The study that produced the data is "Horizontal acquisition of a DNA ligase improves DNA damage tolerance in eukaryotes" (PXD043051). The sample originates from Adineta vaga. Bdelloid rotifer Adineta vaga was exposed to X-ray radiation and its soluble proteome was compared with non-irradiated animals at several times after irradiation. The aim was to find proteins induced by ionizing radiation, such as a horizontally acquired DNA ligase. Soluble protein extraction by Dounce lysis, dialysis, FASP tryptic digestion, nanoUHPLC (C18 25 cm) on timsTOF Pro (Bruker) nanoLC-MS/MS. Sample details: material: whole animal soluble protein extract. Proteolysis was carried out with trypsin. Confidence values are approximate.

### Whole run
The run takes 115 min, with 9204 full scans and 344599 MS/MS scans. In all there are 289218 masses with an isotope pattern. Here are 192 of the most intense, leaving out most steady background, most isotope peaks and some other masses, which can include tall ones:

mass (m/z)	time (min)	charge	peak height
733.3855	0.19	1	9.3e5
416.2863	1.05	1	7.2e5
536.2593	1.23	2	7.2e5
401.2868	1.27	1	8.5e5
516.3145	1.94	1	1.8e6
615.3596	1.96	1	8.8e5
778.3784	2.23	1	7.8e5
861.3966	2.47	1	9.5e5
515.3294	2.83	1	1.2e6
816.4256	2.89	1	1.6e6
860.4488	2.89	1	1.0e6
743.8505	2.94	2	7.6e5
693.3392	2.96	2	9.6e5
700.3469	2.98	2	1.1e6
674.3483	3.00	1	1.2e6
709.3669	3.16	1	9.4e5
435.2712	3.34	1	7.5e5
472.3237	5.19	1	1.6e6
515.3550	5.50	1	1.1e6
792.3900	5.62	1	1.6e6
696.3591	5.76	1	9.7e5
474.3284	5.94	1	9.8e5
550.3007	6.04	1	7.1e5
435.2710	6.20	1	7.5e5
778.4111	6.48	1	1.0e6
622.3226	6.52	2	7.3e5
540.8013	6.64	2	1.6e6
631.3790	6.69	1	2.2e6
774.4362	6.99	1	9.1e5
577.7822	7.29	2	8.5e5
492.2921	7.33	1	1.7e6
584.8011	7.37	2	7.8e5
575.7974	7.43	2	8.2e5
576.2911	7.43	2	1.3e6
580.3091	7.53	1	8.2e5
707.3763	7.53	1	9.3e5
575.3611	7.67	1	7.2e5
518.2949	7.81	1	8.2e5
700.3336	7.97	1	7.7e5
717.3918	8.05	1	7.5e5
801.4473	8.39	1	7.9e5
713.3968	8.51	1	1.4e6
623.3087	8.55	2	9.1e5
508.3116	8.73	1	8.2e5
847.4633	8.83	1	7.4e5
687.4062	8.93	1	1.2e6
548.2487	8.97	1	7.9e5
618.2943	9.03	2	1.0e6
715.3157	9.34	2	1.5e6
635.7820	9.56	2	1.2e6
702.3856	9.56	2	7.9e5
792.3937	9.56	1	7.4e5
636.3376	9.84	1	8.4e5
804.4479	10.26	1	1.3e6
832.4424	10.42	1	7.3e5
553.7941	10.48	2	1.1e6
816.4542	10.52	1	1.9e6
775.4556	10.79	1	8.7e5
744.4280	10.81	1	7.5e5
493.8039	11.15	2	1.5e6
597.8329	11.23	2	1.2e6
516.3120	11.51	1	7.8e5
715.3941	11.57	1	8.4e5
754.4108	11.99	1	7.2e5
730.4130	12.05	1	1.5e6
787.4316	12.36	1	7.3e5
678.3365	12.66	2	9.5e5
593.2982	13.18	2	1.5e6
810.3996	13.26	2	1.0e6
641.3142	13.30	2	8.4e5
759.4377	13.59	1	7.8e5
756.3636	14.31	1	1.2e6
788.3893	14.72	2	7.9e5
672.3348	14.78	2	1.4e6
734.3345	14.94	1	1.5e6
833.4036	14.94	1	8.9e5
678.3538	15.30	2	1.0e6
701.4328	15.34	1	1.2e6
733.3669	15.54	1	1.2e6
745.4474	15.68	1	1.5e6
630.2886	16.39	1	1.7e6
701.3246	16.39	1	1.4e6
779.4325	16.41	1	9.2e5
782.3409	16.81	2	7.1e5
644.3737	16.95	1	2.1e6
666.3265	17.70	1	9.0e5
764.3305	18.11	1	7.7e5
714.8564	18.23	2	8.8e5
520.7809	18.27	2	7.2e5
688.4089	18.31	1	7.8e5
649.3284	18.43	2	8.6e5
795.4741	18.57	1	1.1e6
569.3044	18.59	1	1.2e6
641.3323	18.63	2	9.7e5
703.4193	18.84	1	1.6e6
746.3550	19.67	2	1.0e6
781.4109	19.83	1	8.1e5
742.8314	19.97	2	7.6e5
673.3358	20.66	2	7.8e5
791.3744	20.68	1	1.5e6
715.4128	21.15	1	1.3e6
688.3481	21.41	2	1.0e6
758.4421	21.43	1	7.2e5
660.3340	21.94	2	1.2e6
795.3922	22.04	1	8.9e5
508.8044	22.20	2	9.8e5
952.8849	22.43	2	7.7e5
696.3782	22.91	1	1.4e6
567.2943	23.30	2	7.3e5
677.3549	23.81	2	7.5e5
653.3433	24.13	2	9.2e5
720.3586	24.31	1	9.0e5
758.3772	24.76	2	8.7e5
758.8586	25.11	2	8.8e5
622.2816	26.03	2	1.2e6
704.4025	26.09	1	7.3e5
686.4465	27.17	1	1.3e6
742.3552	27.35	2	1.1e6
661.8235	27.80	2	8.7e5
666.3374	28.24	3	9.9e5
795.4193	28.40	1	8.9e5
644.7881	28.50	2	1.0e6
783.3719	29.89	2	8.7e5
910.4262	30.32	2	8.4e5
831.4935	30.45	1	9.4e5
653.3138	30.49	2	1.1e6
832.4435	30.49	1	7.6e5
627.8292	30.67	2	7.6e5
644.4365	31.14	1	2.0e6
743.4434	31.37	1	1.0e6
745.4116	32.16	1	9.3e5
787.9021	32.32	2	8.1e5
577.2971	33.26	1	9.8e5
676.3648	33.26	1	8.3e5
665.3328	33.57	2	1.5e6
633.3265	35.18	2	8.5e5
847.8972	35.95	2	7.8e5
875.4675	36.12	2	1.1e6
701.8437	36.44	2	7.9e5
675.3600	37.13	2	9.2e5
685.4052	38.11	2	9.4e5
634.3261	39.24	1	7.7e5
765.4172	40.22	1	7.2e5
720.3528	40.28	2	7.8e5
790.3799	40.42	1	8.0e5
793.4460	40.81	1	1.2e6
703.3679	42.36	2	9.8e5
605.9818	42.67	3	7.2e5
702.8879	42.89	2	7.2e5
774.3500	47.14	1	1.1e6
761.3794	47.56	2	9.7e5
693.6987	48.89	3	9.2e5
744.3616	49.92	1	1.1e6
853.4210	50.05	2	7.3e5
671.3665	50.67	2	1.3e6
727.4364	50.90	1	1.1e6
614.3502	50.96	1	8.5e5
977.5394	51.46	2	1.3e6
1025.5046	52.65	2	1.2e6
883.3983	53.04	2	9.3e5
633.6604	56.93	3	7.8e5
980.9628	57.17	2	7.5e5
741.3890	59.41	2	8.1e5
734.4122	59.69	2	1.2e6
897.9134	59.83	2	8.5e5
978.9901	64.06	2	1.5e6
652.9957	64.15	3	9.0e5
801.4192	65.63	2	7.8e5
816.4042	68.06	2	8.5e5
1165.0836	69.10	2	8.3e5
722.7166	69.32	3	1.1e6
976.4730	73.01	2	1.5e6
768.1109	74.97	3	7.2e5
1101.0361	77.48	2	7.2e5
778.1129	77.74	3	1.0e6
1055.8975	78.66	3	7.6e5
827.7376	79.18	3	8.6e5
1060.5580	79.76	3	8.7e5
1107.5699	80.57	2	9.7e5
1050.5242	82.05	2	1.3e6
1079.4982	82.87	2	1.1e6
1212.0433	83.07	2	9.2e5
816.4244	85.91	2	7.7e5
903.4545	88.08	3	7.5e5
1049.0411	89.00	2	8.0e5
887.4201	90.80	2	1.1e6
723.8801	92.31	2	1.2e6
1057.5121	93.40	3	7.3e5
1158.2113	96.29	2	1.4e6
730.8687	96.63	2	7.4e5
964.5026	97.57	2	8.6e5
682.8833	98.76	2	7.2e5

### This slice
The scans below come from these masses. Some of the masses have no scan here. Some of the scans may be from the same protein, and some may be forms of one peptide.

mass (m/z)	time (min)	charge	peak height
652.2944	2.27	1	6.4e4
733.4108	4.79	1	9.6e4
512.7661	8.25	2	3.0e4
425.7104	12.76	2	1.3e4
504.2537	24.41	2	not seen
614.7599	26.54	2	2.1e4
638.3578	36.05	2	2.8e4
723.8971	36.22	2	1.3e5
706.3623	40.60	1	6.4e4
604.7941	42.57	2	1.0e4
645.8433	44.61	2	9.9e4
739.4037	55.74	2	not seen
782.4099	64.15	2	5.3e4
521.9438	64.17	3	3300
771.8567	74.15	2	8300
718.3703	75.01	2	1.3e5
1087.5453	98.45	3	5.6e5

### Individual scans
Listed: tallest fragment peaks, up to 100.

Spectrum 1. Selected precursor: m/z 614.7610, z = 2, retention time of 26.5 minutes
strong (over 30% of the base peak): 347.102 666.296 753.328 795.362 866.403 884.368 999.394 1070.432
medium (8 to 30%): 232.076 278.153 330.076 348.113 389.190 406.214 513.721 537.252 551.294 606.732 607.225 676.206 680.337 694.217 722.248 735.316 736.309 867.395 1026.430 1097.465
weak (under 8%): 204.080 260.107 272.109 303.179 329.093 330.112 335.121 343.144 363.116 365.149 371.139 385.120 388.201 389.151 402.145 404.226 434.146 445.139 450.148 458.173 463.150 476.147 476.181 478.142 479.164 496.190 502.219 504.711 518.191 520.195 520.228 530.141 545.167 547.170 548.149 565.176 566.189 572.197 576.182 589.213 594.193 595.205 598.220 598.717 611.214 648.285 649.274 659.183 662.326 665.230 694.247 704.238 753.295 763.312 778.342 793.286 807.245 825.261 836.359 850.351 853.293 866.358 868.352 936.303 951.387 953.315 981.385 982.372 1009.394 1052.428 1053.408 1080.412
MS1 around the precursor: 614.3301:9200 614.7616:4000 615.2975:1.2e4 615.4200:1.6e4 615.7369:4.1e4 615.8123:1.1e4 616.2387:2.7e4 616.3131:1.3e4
Peak labels: 303.179 -> y2; 335.121 -> a3; 363.116 -> b3; 404.226 -> y3; 504.711 -> y8-H2O^2; 513.721 -> y8^2; 551.294 -> y4; 662.326 -> y5-H2O; 680.337 -> y5; 778.342 -> y6-NH3; 795.362 -> y6; 866.403 -> y7; 1009.394 -> y8-NH3; 1026.430 -> y8; 1097.465 -> y9
Peptide: MAC(+57.02)ADEFTQR
Estimated probability: 0.99

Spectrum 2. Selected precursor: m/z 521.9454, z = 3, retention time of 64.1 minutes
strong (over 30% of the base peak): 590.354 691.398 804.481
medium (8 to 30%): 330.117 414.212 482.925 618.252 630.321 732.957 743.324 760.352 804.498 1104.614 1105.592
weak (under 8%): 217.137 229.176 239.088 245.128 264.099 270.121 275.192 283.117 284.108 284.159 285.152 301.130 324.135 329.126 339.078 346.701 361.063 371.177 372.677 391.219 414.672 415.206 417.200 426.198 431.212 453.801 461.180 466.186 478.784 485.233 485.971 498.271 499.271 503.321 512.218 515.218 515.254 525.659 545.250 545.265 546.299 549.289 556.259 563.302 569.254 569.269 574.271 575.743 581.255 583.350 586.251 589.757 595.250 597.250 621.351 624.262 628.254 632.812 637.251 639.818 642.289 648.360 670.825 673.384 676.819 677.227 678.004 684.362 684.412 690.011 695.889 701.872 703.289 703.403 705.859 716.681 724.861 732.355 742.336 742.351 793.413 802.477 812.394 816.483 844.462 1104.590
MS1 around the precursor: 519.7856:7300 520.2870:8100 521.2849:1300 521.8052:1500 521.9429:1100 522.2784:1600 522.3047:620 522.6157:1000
Peak labels: 329.126 -> b3-H2O; 330.117 -> b3-NH3; 414.212 -> internal-INW; 417.200 -> internal-TSEV; 503.321 -> y4; 556.259 -> b5-H2O; 574.271 -> b5; 590.354 -> y5; 673.384 -> y6-H2O; 691.398 -> y6; 732.355 -> a6; 742.336 -> b6-H2O; 743.324 -> b6-NH3; 760.352 -> b6; 804.481 -> y7; 1104.614 -> y9
Peptide: TNMINWITSEVKK
Estimated probability: 0.99

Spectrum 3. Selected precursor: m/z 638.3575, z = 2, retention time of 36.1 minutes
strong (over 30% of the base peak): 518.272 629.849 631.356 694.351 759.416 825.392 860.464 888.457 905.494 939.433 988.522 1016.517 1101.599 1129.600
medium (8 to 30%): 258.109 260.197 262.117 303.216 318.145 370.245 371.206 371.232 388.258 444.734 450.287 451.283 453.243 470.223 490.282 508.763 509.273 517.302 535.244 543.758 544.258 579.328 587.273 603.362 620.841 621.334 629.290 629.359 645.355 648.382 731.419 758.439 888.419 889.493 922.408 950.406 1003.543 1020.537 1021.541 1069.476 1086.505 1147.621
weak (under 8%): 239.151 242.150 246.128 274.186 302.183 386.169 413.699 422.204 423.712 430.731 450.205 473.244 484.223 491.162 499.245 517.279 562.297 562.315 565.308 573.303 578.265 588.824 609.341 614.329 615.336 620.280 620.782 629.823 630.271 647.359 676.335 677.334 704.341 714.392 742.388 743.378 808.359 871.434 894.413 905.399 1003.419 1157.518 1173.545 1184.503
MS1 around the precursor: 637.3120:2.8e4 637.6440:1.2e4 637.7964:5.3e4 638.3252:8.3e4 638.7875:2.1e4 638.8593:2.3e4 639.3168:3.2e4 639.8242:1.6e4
Peak labels: 239.151 -> b2-NH3; 242.150 -> internal-LQ; 258.109 -> internal-QE; 260.197 -> y2; 370.245 -> y3-H2O; 371.206 -> b3; 371.232 -> y3-NH3; 386.169 -> internal-QEQ; 388.258 -> y3; 444.734 -> b7^2; 508.763 -> b8^2; 517.302 -> y4; 518.272 -> b4; 565.308 -> b9^2; 588.824 -> y9^2; 603.362 -> a5; 614.329 -> b5-NH3; 629.359 -> prec-H2O^2; 629.849 -> prec-NH3^2; 631.356 -> b5; 645.355 -> y5; 731.419 -> a6; 742.388 -> b6-NH3; 758.439 -> y6; 759.416 -> b6; 860.464 -> a7; 871.434 -> b7-NH3; 888.457 -> b7; 988.522 -> a8; 1016.517 -> b8; 1020.537 -> y8; 1021.541 -> y8 isotope; 1101.599 -> a9; 1129.600 -> b9
Peptide: VRDFLQEQLK
Estimated probability: 0.99

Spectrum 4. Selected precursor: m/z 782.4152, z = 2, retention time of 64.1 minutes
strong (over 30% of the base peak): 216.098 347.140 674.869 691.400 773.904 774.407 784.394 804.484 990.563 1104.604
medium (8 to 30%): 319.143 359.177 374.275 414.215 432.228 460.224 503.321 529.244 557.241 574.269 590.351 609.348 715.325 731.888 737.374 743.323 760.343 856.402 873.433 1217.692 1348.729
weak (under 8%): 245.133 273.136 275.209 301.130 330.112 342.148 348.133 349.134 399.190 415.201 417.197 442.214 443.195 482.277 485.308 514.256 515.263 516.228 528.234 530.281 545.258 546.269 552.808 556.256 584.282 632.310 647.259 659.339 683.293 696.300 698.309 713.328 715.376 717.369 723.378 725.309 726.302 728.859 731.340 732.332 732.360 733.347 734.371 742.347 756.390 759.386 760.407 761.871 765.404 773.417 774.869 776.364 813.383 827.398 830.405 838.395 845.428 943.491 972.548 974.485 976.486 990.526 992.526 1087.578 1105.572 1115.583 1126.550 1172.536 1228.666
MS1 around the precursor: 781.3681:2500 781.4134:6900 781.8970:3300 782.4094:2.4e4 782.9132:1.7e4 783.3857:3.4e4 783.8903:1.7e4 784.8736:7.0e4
The same neutral mass as scan 2, at another charge and at about the same time. The peaks in common include that scan's b5, b6, y4, y5, y6, y7 and y9.
Peak labels: 216.098 -> b2; 245.133 -> internal-MI; 273.136 -> internal-NW-CO; 275.209 -> y2; 301.130 -> internal-NW; 319.143 -> a3; 330.112 -> b3-NH3; 347.140 -> b3; 359.177 -> internal-NMI; 374.275 -> y3; 414.215 -> internal-INW; 417.197 -> internal-TSEV; 432.228 -> a4; 442.214 -> b4-H2O; 443.195 -> b4-NH3; 460.224 -> b4; 485.308 -> y4-H2O; 503.321 -> y4; 515.263 -> internal-NWIT; 545.258 -> internal-MINW; 546.269 -> a5; 552.808 -> y9^2; 556.256 -> b5-H2O; 557.241 -> b5-NH3; 574.269 -> b5; 590.351 -> y5; 609.348 -> y10^2; 674.869 -> y11^2; 691.400 -> y6; 723.378 -> y12-NH3^2; 731.888 -> y12^2; 742.347 -> b6-H2O; 743.323 -> b6-NH3; 760.343 -> b6; 773.417 -> prec-H2O^2; 773.904 -> prec-NH3^2; 774.407 -> prec-NH3^2 isotope; 804.484 -> y7; 856.402 -> b7-NH3; 873.433 -> b7; 972.548 -> y8-H2O; 974.485 -> b8; 990.563 -> y8; 1087.578 -> y9-NH3; 1104.604 -> y9; 1172.536 -> b10-H2O; 1217.692 -> y10; 1348.729 -> y11
Peptide: TNMINWITSEVKK
Estimated probability: 0.99

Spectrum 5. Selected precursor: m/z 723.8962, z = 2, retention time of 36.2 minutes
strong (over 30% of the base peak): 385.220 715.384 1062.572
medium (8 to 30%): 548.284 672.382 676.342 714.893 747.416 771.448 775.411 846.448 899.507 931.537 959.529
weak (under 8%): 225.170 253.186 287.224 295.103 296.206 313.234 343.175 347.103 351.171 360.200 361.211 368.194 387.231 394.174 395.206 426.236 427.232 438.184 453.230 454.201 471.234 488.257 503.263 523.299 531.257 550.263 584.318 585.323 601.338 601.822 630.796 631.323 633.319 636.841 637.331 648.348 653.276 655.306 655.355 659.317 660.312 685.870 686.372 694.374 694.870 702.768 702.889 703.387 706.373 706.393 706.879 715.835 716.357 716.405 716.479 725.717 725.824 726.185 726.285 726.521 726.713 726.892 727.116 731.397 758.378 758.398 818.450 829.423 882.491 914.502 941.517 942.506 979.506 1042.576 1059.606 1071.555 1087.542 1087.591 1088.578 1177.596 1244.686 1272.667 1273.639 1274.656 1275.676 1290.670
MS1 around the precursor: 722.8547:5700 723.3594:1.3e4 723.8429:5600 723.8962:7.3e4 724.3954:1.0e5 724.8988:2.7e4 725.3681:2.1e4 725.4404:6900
Peak labels: 343.175 -> y3-NH3; 360.200 -> y3; 368.194 -> b3-NH3; 385.220 -> b3; 427.232 -> internal-ALQN; 471.234 -> y4-NH3; 488.257 -> y4; 531.257 -> b4-NH3; 548.284 -> b4; 584.318 -> y5-NH3; 601.338 -> y5; 636.841 -> b11^2; 637.331 -> y11-NH3^2; 648.348 -> a5; 655.355 -> y6-NH3; 659.317 -> b5-NH3; 672.382 -> y6; 676.342 -> b5; 714.893 -> prec-H2O^2; 715.384 -> prec-NH3^2; 747.416 -> a6; 758.378 -> b6-NH3; 771.448 -> y7; 775.411 -> b6; 818.450 -> a7; 829.423 -> b7-NH3; 846.448 -> b7; 899.507 -> y8; 931.537 -> a8; 941.517 -> b8-H2O; 942.506 -> b8-NH3; 959.529 -> b8; 1062.572 -> y9; 1087.591 -> b9; 1177.596 -> y10; 1272.667 -> b11; 1290.670 -> y11
Peptide: RLDYQVALQNAR
Estimated probability: 0.99

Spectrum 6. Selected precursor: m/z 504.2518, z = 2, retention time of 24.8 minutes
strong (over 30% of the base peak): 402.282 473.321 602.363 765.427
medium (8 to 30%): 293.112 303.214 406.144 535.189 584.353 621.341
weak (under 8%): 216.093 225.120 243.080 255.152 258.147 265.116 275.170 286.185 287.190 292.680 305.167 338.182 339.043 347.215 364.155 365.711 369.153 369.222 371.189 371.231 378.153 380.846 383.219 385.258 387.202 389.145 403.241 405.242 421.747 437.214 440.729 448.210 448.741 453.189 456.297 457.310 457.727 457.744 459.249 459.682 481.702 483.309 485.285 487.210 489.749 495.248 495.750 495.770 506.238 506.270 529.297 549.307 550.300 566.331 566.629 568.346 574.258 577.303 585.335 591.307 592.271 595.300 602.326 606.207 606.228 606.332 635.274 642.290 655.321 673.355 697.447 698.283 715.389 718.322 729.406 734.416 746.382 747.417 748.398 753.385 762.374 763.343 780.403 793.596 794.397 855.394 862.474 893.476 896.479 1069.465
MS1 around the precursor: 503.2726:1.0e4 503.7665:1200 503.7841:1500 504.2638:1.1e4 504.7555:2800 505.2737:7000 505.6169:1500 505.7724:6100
Peak labels: 243.080 -> b2; 286.185 -> y2-NH3; 292.680 -> y5-H2O^2; 293.112 -> internal-YE; 303.214 -> y2; 378.153 -> a3; 383.219 -> y6^2; 385.258 -> y3-NH3; 402.282 -> y3; 406.144 -> b3; 448.741 -> y7^2; 456.297 -> y4-NH3; 473.321 -> y4; 495.248 -> prec-H2O^2; 535.189 -> b4; 584.353 -> y5-H2O; 585.335 -> y5-NH3; 602.363 -> y5; 606.228 -> b5; 747.417 -> y6-H2O; 748.398 -> y6-NH3; 765.427 -> y6; 896.479 -> y7
Peptide: (-17.03)-QMYEAVKR
Estimated probability: 0.99

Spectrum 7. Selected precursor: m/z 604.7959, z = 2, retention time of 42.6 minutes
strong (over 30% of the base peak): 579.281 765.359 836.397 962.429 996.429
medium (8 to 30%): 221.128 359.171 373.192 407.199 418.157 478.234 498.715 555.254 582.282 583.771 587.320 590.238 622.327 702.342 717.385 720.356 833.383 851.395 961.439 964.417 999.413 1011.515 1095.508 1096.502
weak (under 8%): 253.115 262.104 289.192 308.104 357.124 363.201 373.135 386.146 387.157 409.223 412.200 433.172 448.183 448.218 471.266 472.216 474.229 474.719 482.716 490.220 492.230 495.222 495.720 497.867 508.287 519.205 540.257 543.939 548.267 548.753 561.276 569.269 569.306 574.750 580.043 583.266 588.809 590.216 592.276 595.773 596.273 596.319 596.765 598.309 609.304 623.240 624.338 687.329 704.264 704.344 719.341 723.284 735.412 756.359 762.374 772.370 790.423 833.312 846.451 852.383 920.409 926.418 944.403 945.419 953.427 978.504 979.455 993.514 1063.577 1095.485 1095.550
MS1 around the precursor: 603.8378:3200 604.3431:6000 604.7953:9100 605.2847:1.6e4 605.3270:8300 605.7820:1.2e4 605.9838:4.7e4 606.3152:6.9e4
Peak labels: 359.171 -> internal-AWT; 373.192 -> b3; 407.199 -> y3; 418.157 -> internal-C(+57.02)AW; 478.234 -> y4; 498.715 -> y8^2; 519.205 -> internal-C(+57.02)AWT; 561.276 -> y5-H2O; 579.281 -> y5; 596.273 -> prec-NH3^2; 765.359 -> y6; 836.397 -> y7; 996.429 -> y8; 1095.485 -> y9
Peptide: IVC(+57.02)AWTAMEK
Estimated probability: 0.99

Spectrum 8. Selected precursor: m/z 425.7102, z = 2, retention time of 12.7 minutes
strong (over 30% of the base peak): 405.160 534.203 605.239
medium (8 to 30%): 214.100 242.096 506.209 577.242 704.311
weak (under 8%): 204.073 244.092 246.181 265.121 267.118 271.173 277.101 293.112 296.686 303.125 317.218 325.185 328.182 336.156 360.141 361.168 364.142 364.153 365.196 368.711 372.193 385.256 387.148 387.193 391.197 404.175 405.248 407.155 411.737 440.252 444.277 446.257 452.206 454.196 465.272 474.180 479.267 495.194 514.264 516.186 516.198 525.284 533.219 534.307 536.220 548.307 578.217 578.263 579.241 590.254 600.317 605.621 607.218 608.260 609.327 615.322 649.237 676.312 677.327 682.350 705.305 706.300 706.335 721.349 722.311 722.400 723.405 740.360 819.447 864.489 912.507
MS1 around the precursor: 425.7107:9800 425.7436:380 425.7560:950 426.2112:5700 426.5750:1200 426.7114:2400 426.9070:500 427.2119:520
Peak labels: no assignments
Peptide: unassigned

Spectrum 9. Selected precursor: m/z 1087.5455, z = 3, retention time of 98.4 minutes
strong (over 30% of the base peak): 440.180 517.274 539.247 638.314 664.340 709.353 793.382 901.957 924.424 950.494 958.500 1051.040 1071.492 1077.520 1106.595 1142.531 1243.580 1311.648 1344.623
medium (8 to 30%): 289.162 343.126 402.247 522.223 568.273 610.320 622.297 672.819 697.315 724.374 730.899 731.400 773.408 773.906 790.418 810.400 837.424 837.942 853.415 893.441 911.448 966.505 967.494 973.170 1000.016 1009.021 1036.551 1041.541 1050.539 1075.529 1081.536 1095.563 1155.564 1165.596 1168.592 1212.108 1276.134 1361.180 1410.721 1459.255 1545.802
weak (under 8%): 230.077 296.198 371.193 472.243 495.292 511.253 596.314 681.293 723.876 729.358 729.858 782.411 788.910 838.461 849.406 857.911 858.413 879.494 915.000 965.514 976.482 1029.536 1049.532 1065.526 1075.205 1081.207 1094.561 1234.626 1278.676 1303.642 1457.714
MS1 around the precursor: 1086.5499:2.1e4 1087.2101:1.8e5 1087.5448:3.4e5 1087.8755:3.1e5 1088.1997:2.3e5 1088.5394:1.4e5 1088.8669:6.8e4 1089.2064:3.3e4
Peak labels: no assignments
Peptide: none found

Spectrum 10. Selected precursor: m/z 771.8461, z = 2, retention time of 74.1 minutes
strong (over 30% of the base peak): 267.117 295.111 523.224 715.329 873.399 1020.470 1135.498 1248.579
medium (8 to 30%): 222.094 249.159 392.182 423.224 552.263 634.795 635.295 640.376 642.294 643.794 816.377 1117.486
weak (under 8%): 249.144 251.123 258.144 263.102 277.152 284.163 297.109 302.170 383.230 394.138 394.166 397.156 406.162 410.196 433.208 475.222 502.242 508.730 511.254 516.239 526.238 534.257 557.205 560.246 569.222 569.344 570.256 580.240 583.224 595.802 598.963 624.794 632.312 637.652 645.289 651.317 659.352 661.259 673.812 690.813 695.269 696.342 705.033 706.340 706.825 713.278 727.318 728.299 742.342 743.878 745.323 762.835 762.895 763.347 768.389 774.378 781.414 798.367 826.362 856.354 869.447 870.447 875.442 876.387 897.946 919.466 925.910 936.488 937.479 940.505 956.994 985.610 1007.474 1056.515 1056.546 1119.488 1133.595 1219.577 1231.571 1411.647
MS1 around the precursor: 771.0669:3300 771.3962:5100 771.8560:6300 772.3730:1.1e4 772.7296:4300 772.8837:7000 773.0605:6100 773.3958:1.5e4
Peak labels: 249.159 -> internal-YI-CO; 258.144 -> y2-H2O; 263.102 -> internal-DF; 267.117 -> a2; 277.152 -> internal-YI; 295.111 -> b2; 392.182 -> internal-YID; 406.162 -> internal-EFE; 423.224 -> y3; 433.208 -> internal-IDFG; 523.224 -> b4; 534.257 -> y4-H2O; 552.263 -> y4; 569.222 -> internal-YEFE; 624.794 -> y10^2; 715.329 -> y5; 727.318 -> b6; 762.835 -> prec-H2O^2; 798.367 -> y6-H2O; 816.377 -> y6; 873.399 -> y7; 1020.470 -> y8; 1117.486 -> y9-H2O; 1135.498 -> y9; 1248.579 -> y10; 1411.647 -> y11
Peptide: MYIDFGTYEFEK
Estimated probability: 0.99

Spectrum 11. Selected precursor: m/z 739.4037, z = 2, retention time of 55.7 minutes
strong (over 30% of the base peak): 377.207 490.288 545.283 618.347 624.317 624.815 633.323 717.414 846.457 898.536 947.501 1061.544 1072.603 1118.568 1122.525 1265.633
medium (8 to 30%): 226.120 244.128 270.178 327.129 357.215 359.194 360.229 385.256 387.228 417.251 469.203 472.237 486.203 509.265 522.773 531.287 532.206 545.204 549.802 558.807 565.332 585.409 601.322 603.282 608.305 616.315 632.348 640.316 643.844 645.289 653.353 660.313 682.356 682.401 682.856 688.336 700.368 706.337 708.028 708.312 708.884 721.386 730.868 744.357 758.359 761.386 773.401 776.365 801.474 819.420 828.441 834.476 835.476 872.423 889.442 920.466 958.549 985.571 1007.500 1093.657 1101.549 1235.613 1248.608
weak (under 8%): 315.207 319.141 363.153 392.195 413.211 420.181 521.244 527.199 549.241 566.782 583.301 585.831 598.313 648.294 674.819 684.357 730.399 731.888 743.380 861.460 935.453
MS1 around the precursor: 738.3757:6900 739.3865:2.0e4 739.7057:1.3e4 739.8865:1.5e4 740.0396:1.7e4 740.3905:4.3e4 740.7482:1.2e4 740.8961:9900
Peak labels: 319.141 -> internal-FGN; 359.194 -> y3-H2O; 360.229 -> b3; 377.207 -> y3; 417.251 -> b4; 472.237 -> internal-QIET; 490.288 -> y4; 522.773 -> y9-NH3^2; 531.287 -> b5; 601.322 -> y5-NH3; 618.347 -> y5; 624.317 -> y11-H2O^2; 624.815 -> y11-NH3^2; 632.348 -> b6; 633.323 -> y11^2; 682.856 -> y12^2; 717.414 -> y6; 730.399 -> prec-H2O^2; 743.380 -> b7-H2O; 744.357 -> b7-NH3; 761.386 -> b7; 828.441 -> y7-H2O; 846.457 -> y7; 947.501 -> y8; 1061.544 -> y9; 1101.549 -> y10-NH3; 1118.568 -> y10; 1248.608 -> y11-NH3; 1265.633 -> y11
Peptide: LVFGNTEVQIETK
Estimated probability: 0.99

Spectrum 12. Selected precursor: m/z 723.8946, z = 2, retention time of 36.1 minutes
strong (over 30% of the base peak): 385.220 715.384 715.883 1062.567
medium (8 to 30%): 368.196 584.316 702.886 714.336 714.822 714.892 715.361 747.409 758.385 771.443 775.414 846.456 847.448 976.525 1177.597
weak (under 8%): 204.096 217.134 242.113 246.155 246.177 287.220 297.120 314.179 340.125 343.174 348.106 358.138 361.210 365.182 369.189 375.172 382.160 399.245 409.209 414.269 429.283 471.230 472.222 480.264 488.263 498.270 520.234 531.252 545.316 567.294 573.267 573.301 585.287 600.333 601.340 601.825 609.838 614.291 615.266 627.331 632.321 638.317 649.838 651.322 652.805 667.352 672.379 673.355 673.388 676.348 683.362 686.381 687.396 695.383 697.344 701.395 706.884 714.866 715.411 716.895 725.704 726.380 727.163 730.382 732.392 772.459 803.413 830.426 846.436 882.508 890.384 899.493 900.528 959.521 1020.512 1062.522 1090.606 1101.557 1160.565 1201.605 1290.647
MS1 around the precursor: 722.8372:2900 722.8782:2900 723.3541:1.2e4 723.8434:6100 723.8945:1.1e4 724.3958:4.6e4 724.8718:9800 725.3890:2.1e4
Same precursor as scan 5 and at about the same time. Recurring here: that scan's b8, y4, y5, y6, y7, y8, y9 and y10.
Peak labels: 246.155 -> y2; 343.174 -> y3-NH3; 368.196 -> b3-NH3; 385.220 -> b3; 471.230 -> y4-NH3; 480.264 -> b8^2; 488.263 -> y4; 531.252 -> b4-NH3; 584.316 -> y5-NH3; 601.340 -> y5; 672.379 -> y6; 676.348 -> b5; 714.892 -> prec-H2O^2; 715.384 -> prec-NH3^2; 715.883 -> prec-NH3^2 isotope; 747.409 -> a6; 758.385 -> b6-NH3; 771.443 -> y7; 775.414 -> b6; 846.456 -> b7; 899.493 -> y8; 959.521 -> b8; 1062.567 -> y9; 1160.565 -> y10-NH3; 1177.597 -> y10
Peptide: RLDYQVALQNAR
Estimated probability: 0.99

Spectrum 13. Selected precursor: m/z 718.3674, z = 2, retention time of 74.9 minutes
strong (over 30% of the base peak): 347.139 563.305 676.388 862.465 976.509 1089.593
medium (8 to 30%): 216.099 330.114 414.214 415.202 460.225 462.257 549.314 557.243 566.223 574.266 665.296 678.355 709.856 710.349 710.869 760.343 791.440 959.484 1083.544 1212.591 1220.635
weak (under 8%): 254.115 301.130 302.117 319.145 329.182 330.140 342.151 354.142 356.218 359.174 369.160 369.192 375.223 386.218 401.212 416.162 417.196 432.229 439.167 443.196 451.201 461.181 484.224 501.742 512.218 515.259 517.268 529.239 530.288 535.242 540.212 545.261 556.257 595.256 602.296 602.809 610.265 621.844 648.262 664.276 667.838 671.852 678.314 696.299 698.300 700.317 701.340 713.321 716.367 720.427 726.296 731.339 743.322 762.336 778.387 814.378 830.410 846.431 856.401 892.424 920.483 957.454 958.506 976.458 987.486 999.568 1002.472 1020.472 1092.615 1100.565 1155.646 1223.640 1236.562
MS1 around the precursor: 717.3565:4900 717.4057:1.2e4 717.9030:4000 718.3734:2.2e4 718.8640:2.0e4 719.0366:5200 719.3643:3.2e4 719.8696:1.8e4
Against scan 2, the neutral mass is about 128.09 Da lighter. Recurring here: that scan's b5 and b6. Shifted by that mass: scan 2's y4 to 375.223 (y3 here), y5 to 462.257 (y4 here), y6 to 563.305 (y5 here), y7 to 676.388 (y6 here), y9 to 976.509 (y8 here).
Peak labels: 216.099 -> b2; 301.130 -> internal-NW; 319.145 -> a3; 330.114 -> b3-NH3; 347.139 -> b3; 359.174 -> internal-NMI; 375.223 -> y3; 414.214 -> internal-INW; 417.196 -> internal-TSEV; 432.229 -> a4; 443.196 -> b4-NH3; 460.225 -> b4; 462.257 -> y4; 515.259 -> internal-NWIT; 556.257 -> b5-H2O; 557.243 -> b5-NH3; 563.305 -> y5; 574.266 -> b5; 667.838 -> y11^2; 676.388 -> y6; 709.856 -> prec-NH3^2; 743.322 -> b6-NH3; 760.343 -> b6; 856.401 -> b7-NH3; 862.465 -> y7; 957.454 -> b8-NH3; 958.506 -> y8-H2O; 959.484 -> y8-NH3; 976.509 -> y8; 1089.593 -> y9; 1220.635 -> y10
Peptide: TNMINWITSEVK
Estimated probability: 0.99

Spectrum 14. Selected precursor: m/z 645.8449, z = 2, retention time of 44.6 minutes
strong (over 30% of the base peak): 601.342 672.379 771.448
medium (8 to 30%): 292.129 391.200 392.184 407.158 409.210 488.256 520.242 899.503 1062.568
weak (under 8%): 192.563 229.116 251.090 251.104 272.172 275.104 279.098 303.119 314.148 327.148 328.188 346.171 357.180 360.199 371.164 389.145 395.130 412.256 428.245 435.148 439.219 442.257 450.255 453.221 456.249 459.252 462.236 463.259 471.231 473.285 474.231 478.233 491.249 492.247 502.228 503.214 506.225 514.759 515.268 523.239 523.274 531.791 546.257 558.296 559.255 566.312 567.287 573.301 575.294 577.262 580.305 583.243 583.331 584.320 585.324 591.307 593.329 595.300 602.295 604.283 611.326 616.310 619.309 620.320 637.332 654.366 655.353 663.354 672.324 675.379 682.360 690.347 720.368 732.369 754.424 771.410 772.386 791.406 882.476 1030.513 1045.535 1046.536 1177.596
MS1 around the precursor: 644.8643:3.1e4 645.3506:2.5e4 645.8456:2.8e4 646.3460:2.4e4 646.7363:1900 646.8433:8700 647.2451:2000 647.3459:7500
Against scan 12, this peptide measures about 156.10 Da lighter. Shared peaks include that scan's y4, y5, y6, y7, y8, y9 and y10. Shifted by that mass: that scan's b3 to 229.116 (b2 here), b5 to 520.242 (b4 here), b6 to 619.309 (b5 here), b7 to 690.347 (b6 here).
Peak labels: 229.116 -> b2; 251.104 -> internal-DY-CO; 279.098 -> internal-DY; 292.129 -> internal-YQ; 314.148 -> internal-QNA; 360.199 -> y3; 391.200 -> internal-YQV; 392.184 -> b3; 407.158 -> internal-DYQ; 412.256 -> internal-QVAL; 450.255 -> y8^2; 462.236 -> internal-YQVA; 471.231 -> y4-NH3; 488.256 -> y4; 492.247 -> a4; 502.228 -> b4-H2O; 503.214 -> b4-NH3; 506.225 -> internal-DYQV; 520.242 -> b4; 523.274 -> y9-NH3^2; 531.791 -> y9^2; 580.305 -> y10-H2O^2; 584.320 -> y5-NH3; 601.342 -> y5; 619.309 -> b5; 637.332 -> prec-NH3^2; 655.353 -> y6-NH3; 672.379 -> y6; 690.347 -> b6; 754.424 -> y7-NH3; 771.448 -> y7; 882.476 -> y8-NH3; 899.503 -> y8; 1045.535 -> b9; 1062.568 -> y9; 1177.596 -> y10
Peptide: LDYQVALQNAR
Estimated probability: 0.99

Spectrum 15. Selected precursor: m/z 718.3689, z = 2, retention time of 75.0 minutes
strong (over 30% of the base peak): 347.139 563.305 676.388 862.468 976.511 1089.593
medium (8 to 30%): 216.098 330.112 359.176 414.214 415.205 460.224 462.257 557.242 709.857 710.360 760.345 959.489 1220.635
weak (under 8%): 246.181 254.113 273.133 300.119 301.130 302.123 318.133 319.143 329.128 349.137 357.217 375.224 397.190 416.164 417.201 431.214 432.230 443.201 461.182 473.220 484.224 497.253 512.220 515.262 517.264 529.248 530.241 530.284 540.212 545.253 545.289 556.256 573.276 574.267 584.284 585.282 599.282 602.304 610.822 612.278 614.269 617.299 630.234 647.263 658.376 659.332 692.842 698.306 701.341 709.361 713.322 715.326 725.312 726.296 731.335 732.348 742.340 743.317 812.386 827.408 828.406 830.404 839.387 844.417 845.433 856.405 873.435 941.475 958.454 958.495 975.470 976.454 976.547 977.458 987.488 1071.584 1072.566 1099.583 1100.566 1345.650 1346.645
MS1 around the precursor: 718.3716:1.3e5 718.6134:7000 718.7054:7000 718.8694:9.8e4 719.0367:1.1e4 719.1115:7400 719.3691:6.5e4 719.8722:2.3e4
The same precursor as scan 13 and at about the same time. Shared peaks include scan 13's y3, y4, y5, y6, y7, y8, y9 and y10.
Peak labels: 216.098 -> b2; 246.181 -> y2; 273.133 -> internal-NW-CO; 301.130 -> internal-NW; 319.143 -> a3; 329.128 -> b3-H2O; 330.112 -> b3-NH3; 347.139 -> b3; 357.217 -> y3-H2O; 359.176 -> internal-NMI; 375.224 -> y3; 414.214 -> internal-INW; 417.201 -> internal-TSEV; 431.214 -> internal-ITSE; 432.230 -> a4; 443.201 -> b4-NH3; 460.224 -> b4; 462.257 -> y4; 473.220 -> internal-NMIN; 515.262 -> internal-NWIT; 545.253 -> internal-MINW; 545.289 -> y5-H2O; 556.256 -> b5-H2O; 557.242 -> b5-NH3; 563.305 -> y5; 574.267 -> b5; 602.304 -> y10-NH3^2; 610.822 -> y10^2; 658.376 -> y6-H2O; 659.332 -> y11-NH3^2; 676.388 -> y6; 709.361 -> prec-H2O^2; 709.857 -> prec-NH3^2; 710.360 -> prec-NH3^2 isotope; 732.348 -> a6; 742.340 -> b6-H2O; 743.317 -> b6-NH3; 760.345 -> b6; 845.433 -> a7; 856.405 -> b7-NH3; 862.468 -> y7; 873.435 -> b7; 958.495 -> y8-H2O; 959.489 -> y8-NH3; 976.511 -> y8; 1071.584 -> y9-H2O; 1072.566 -> y9-NH3; 1089.593 -> y9; 1220.635 -> y10
Peptide: TNMINWITSEVK
Estimated probability: 0.99

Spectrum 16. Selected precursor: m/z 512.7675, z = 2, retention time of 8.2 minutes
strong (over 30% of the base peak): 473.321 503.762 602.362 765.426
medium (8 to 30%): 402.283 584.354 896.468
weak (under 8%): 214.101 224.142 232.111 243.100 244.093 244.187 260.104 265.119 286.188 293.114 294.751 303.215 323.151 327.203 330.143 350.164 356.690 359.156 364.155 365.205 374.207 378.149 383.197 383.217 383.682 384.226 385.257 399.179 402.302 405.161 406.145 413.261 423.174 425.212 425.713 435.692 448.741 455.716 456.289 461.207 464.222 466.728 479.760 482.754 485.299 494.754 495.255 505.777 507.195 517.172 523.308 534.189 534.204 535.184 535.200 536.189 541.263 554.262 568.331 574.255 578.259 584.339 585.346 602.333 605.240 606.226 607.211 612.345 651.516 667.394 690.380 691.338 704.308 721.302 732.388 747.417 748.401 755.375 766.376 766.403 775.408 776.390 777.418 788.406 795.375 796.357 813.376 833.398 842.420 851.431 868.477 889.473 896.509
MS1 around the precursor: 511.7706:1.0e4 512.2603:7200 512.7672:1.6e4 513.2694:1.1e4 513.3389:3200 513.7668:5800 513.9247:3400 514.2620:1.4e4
Compared with scan 6, this peptide measures about 17.03 Da heavier. Recurring here: that scan's y2, y3, y4, y5, y6, y6^2, y7 and y7^2. Moved by the same mass: scan 6's b2 to 260.104, b3 to 423.174.
Peak labels: 232.111 -> a2; 260.104 -> b2; 265.119 -> internal-YE-CO; 286.188 -> y2-NH3; 293.114 -> internal-YE; 303.215 -> y2; 374.207 -> y6-H2O^2; 383.217 -> y6^2; 385.257 -> y3-NH3; 402.283 -> y3; 405.161 -> b3-H2O; 406.145 -> b3-NH3; 423.174 -> b3; 425.713 -> b7^2; 448.741 -> y7^2; 456.289 -> y4-NH3; 473.321 -> y4; 503.762 -> prec-H2O^2; 534.204 -> b4-H2O; 535.184 -> b4-NH3; 584.354 -> y5-H2O; 602.362 -> y5; 605.240 -> b5-H2O; 606.226 -> b5-NH3; 704.308 -> b6-H2O; 747.417 -> y6-H2O; 748.401 -> y6-NH3; 765.426 -> y6; 896.468 -> y7
Peptide: QMYEAVKR
Estimated probability: 0.99

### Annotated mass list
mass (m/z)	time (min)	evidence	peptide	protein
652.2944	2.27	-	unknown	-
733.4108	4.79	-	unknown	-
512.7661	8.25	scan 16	QMYEAVKR	ATP synthase subunit b (A0A815M719)
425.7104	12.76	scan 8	unknown	-
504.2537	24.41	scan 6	(-17.03)-QMYEAVKR	ATP synthase subunit b (A0A815M719)
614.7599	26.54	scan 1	MAC(+57.02)ADEFTQR	xanthine dehydrogenase (A0A814F2N8)
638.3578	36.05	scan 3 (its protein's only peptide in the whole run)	VRDFLQEQLK	DUF2383 domain-containing protein (A0A815ADJ1) (rests on one peptide)
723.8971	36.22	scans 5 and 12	RLDYQVALQNAR	ATP synthase subunit b (A0A815M719)
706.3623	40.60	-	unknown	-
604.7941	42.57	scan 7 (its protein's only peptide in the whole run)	IVC(+57.02)AWTAMEK	Phytanic acid oxidase (A0A814CJ42) (rests on one peptide)
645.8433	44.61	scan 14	LDYQVALQNAR	ATP synthase subunit b (A0A815M719)
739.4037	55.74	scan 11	LVFGNTEVQIETK	xanthine dehydrogenase (A0A814F2N8)
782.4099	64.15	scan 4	TNMINWITSEVKK	ATP synthase subunit b (A0A815M719)
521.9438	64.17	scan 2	TNMINWITSEVKK	ATP synthase subunit b (A0A815M719)
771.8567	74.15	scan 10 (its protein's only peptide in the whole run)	MYIDFGTYEFEK	a variant or close relative of TIR domain-containing protein (A0A819RSL0) (rests on one peptide)
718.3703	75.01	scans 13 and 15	TNMINWITSEVK	ATP synthase subunit b (A0A815M719)
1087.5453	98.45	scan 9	unknown	-

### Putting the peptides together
- Scans 1 and 11: 2 peptides of xanthine dehydrogenase (BJG266_LOCUS14671, A0A814F2N8, Adineta steineri). These scans cover residues 264-276 and 1320-1329 of its 1344 residues.
- Scans 2, 4, 5, 6, 12, 13, 14, 15 and 16: 5 peptides of ATP synthase subunit b (EDS130_LOCUS36949, A0A815M719, Adineta ricciae). These scans cover residues 223-242 and 248-260 of its 286 residues.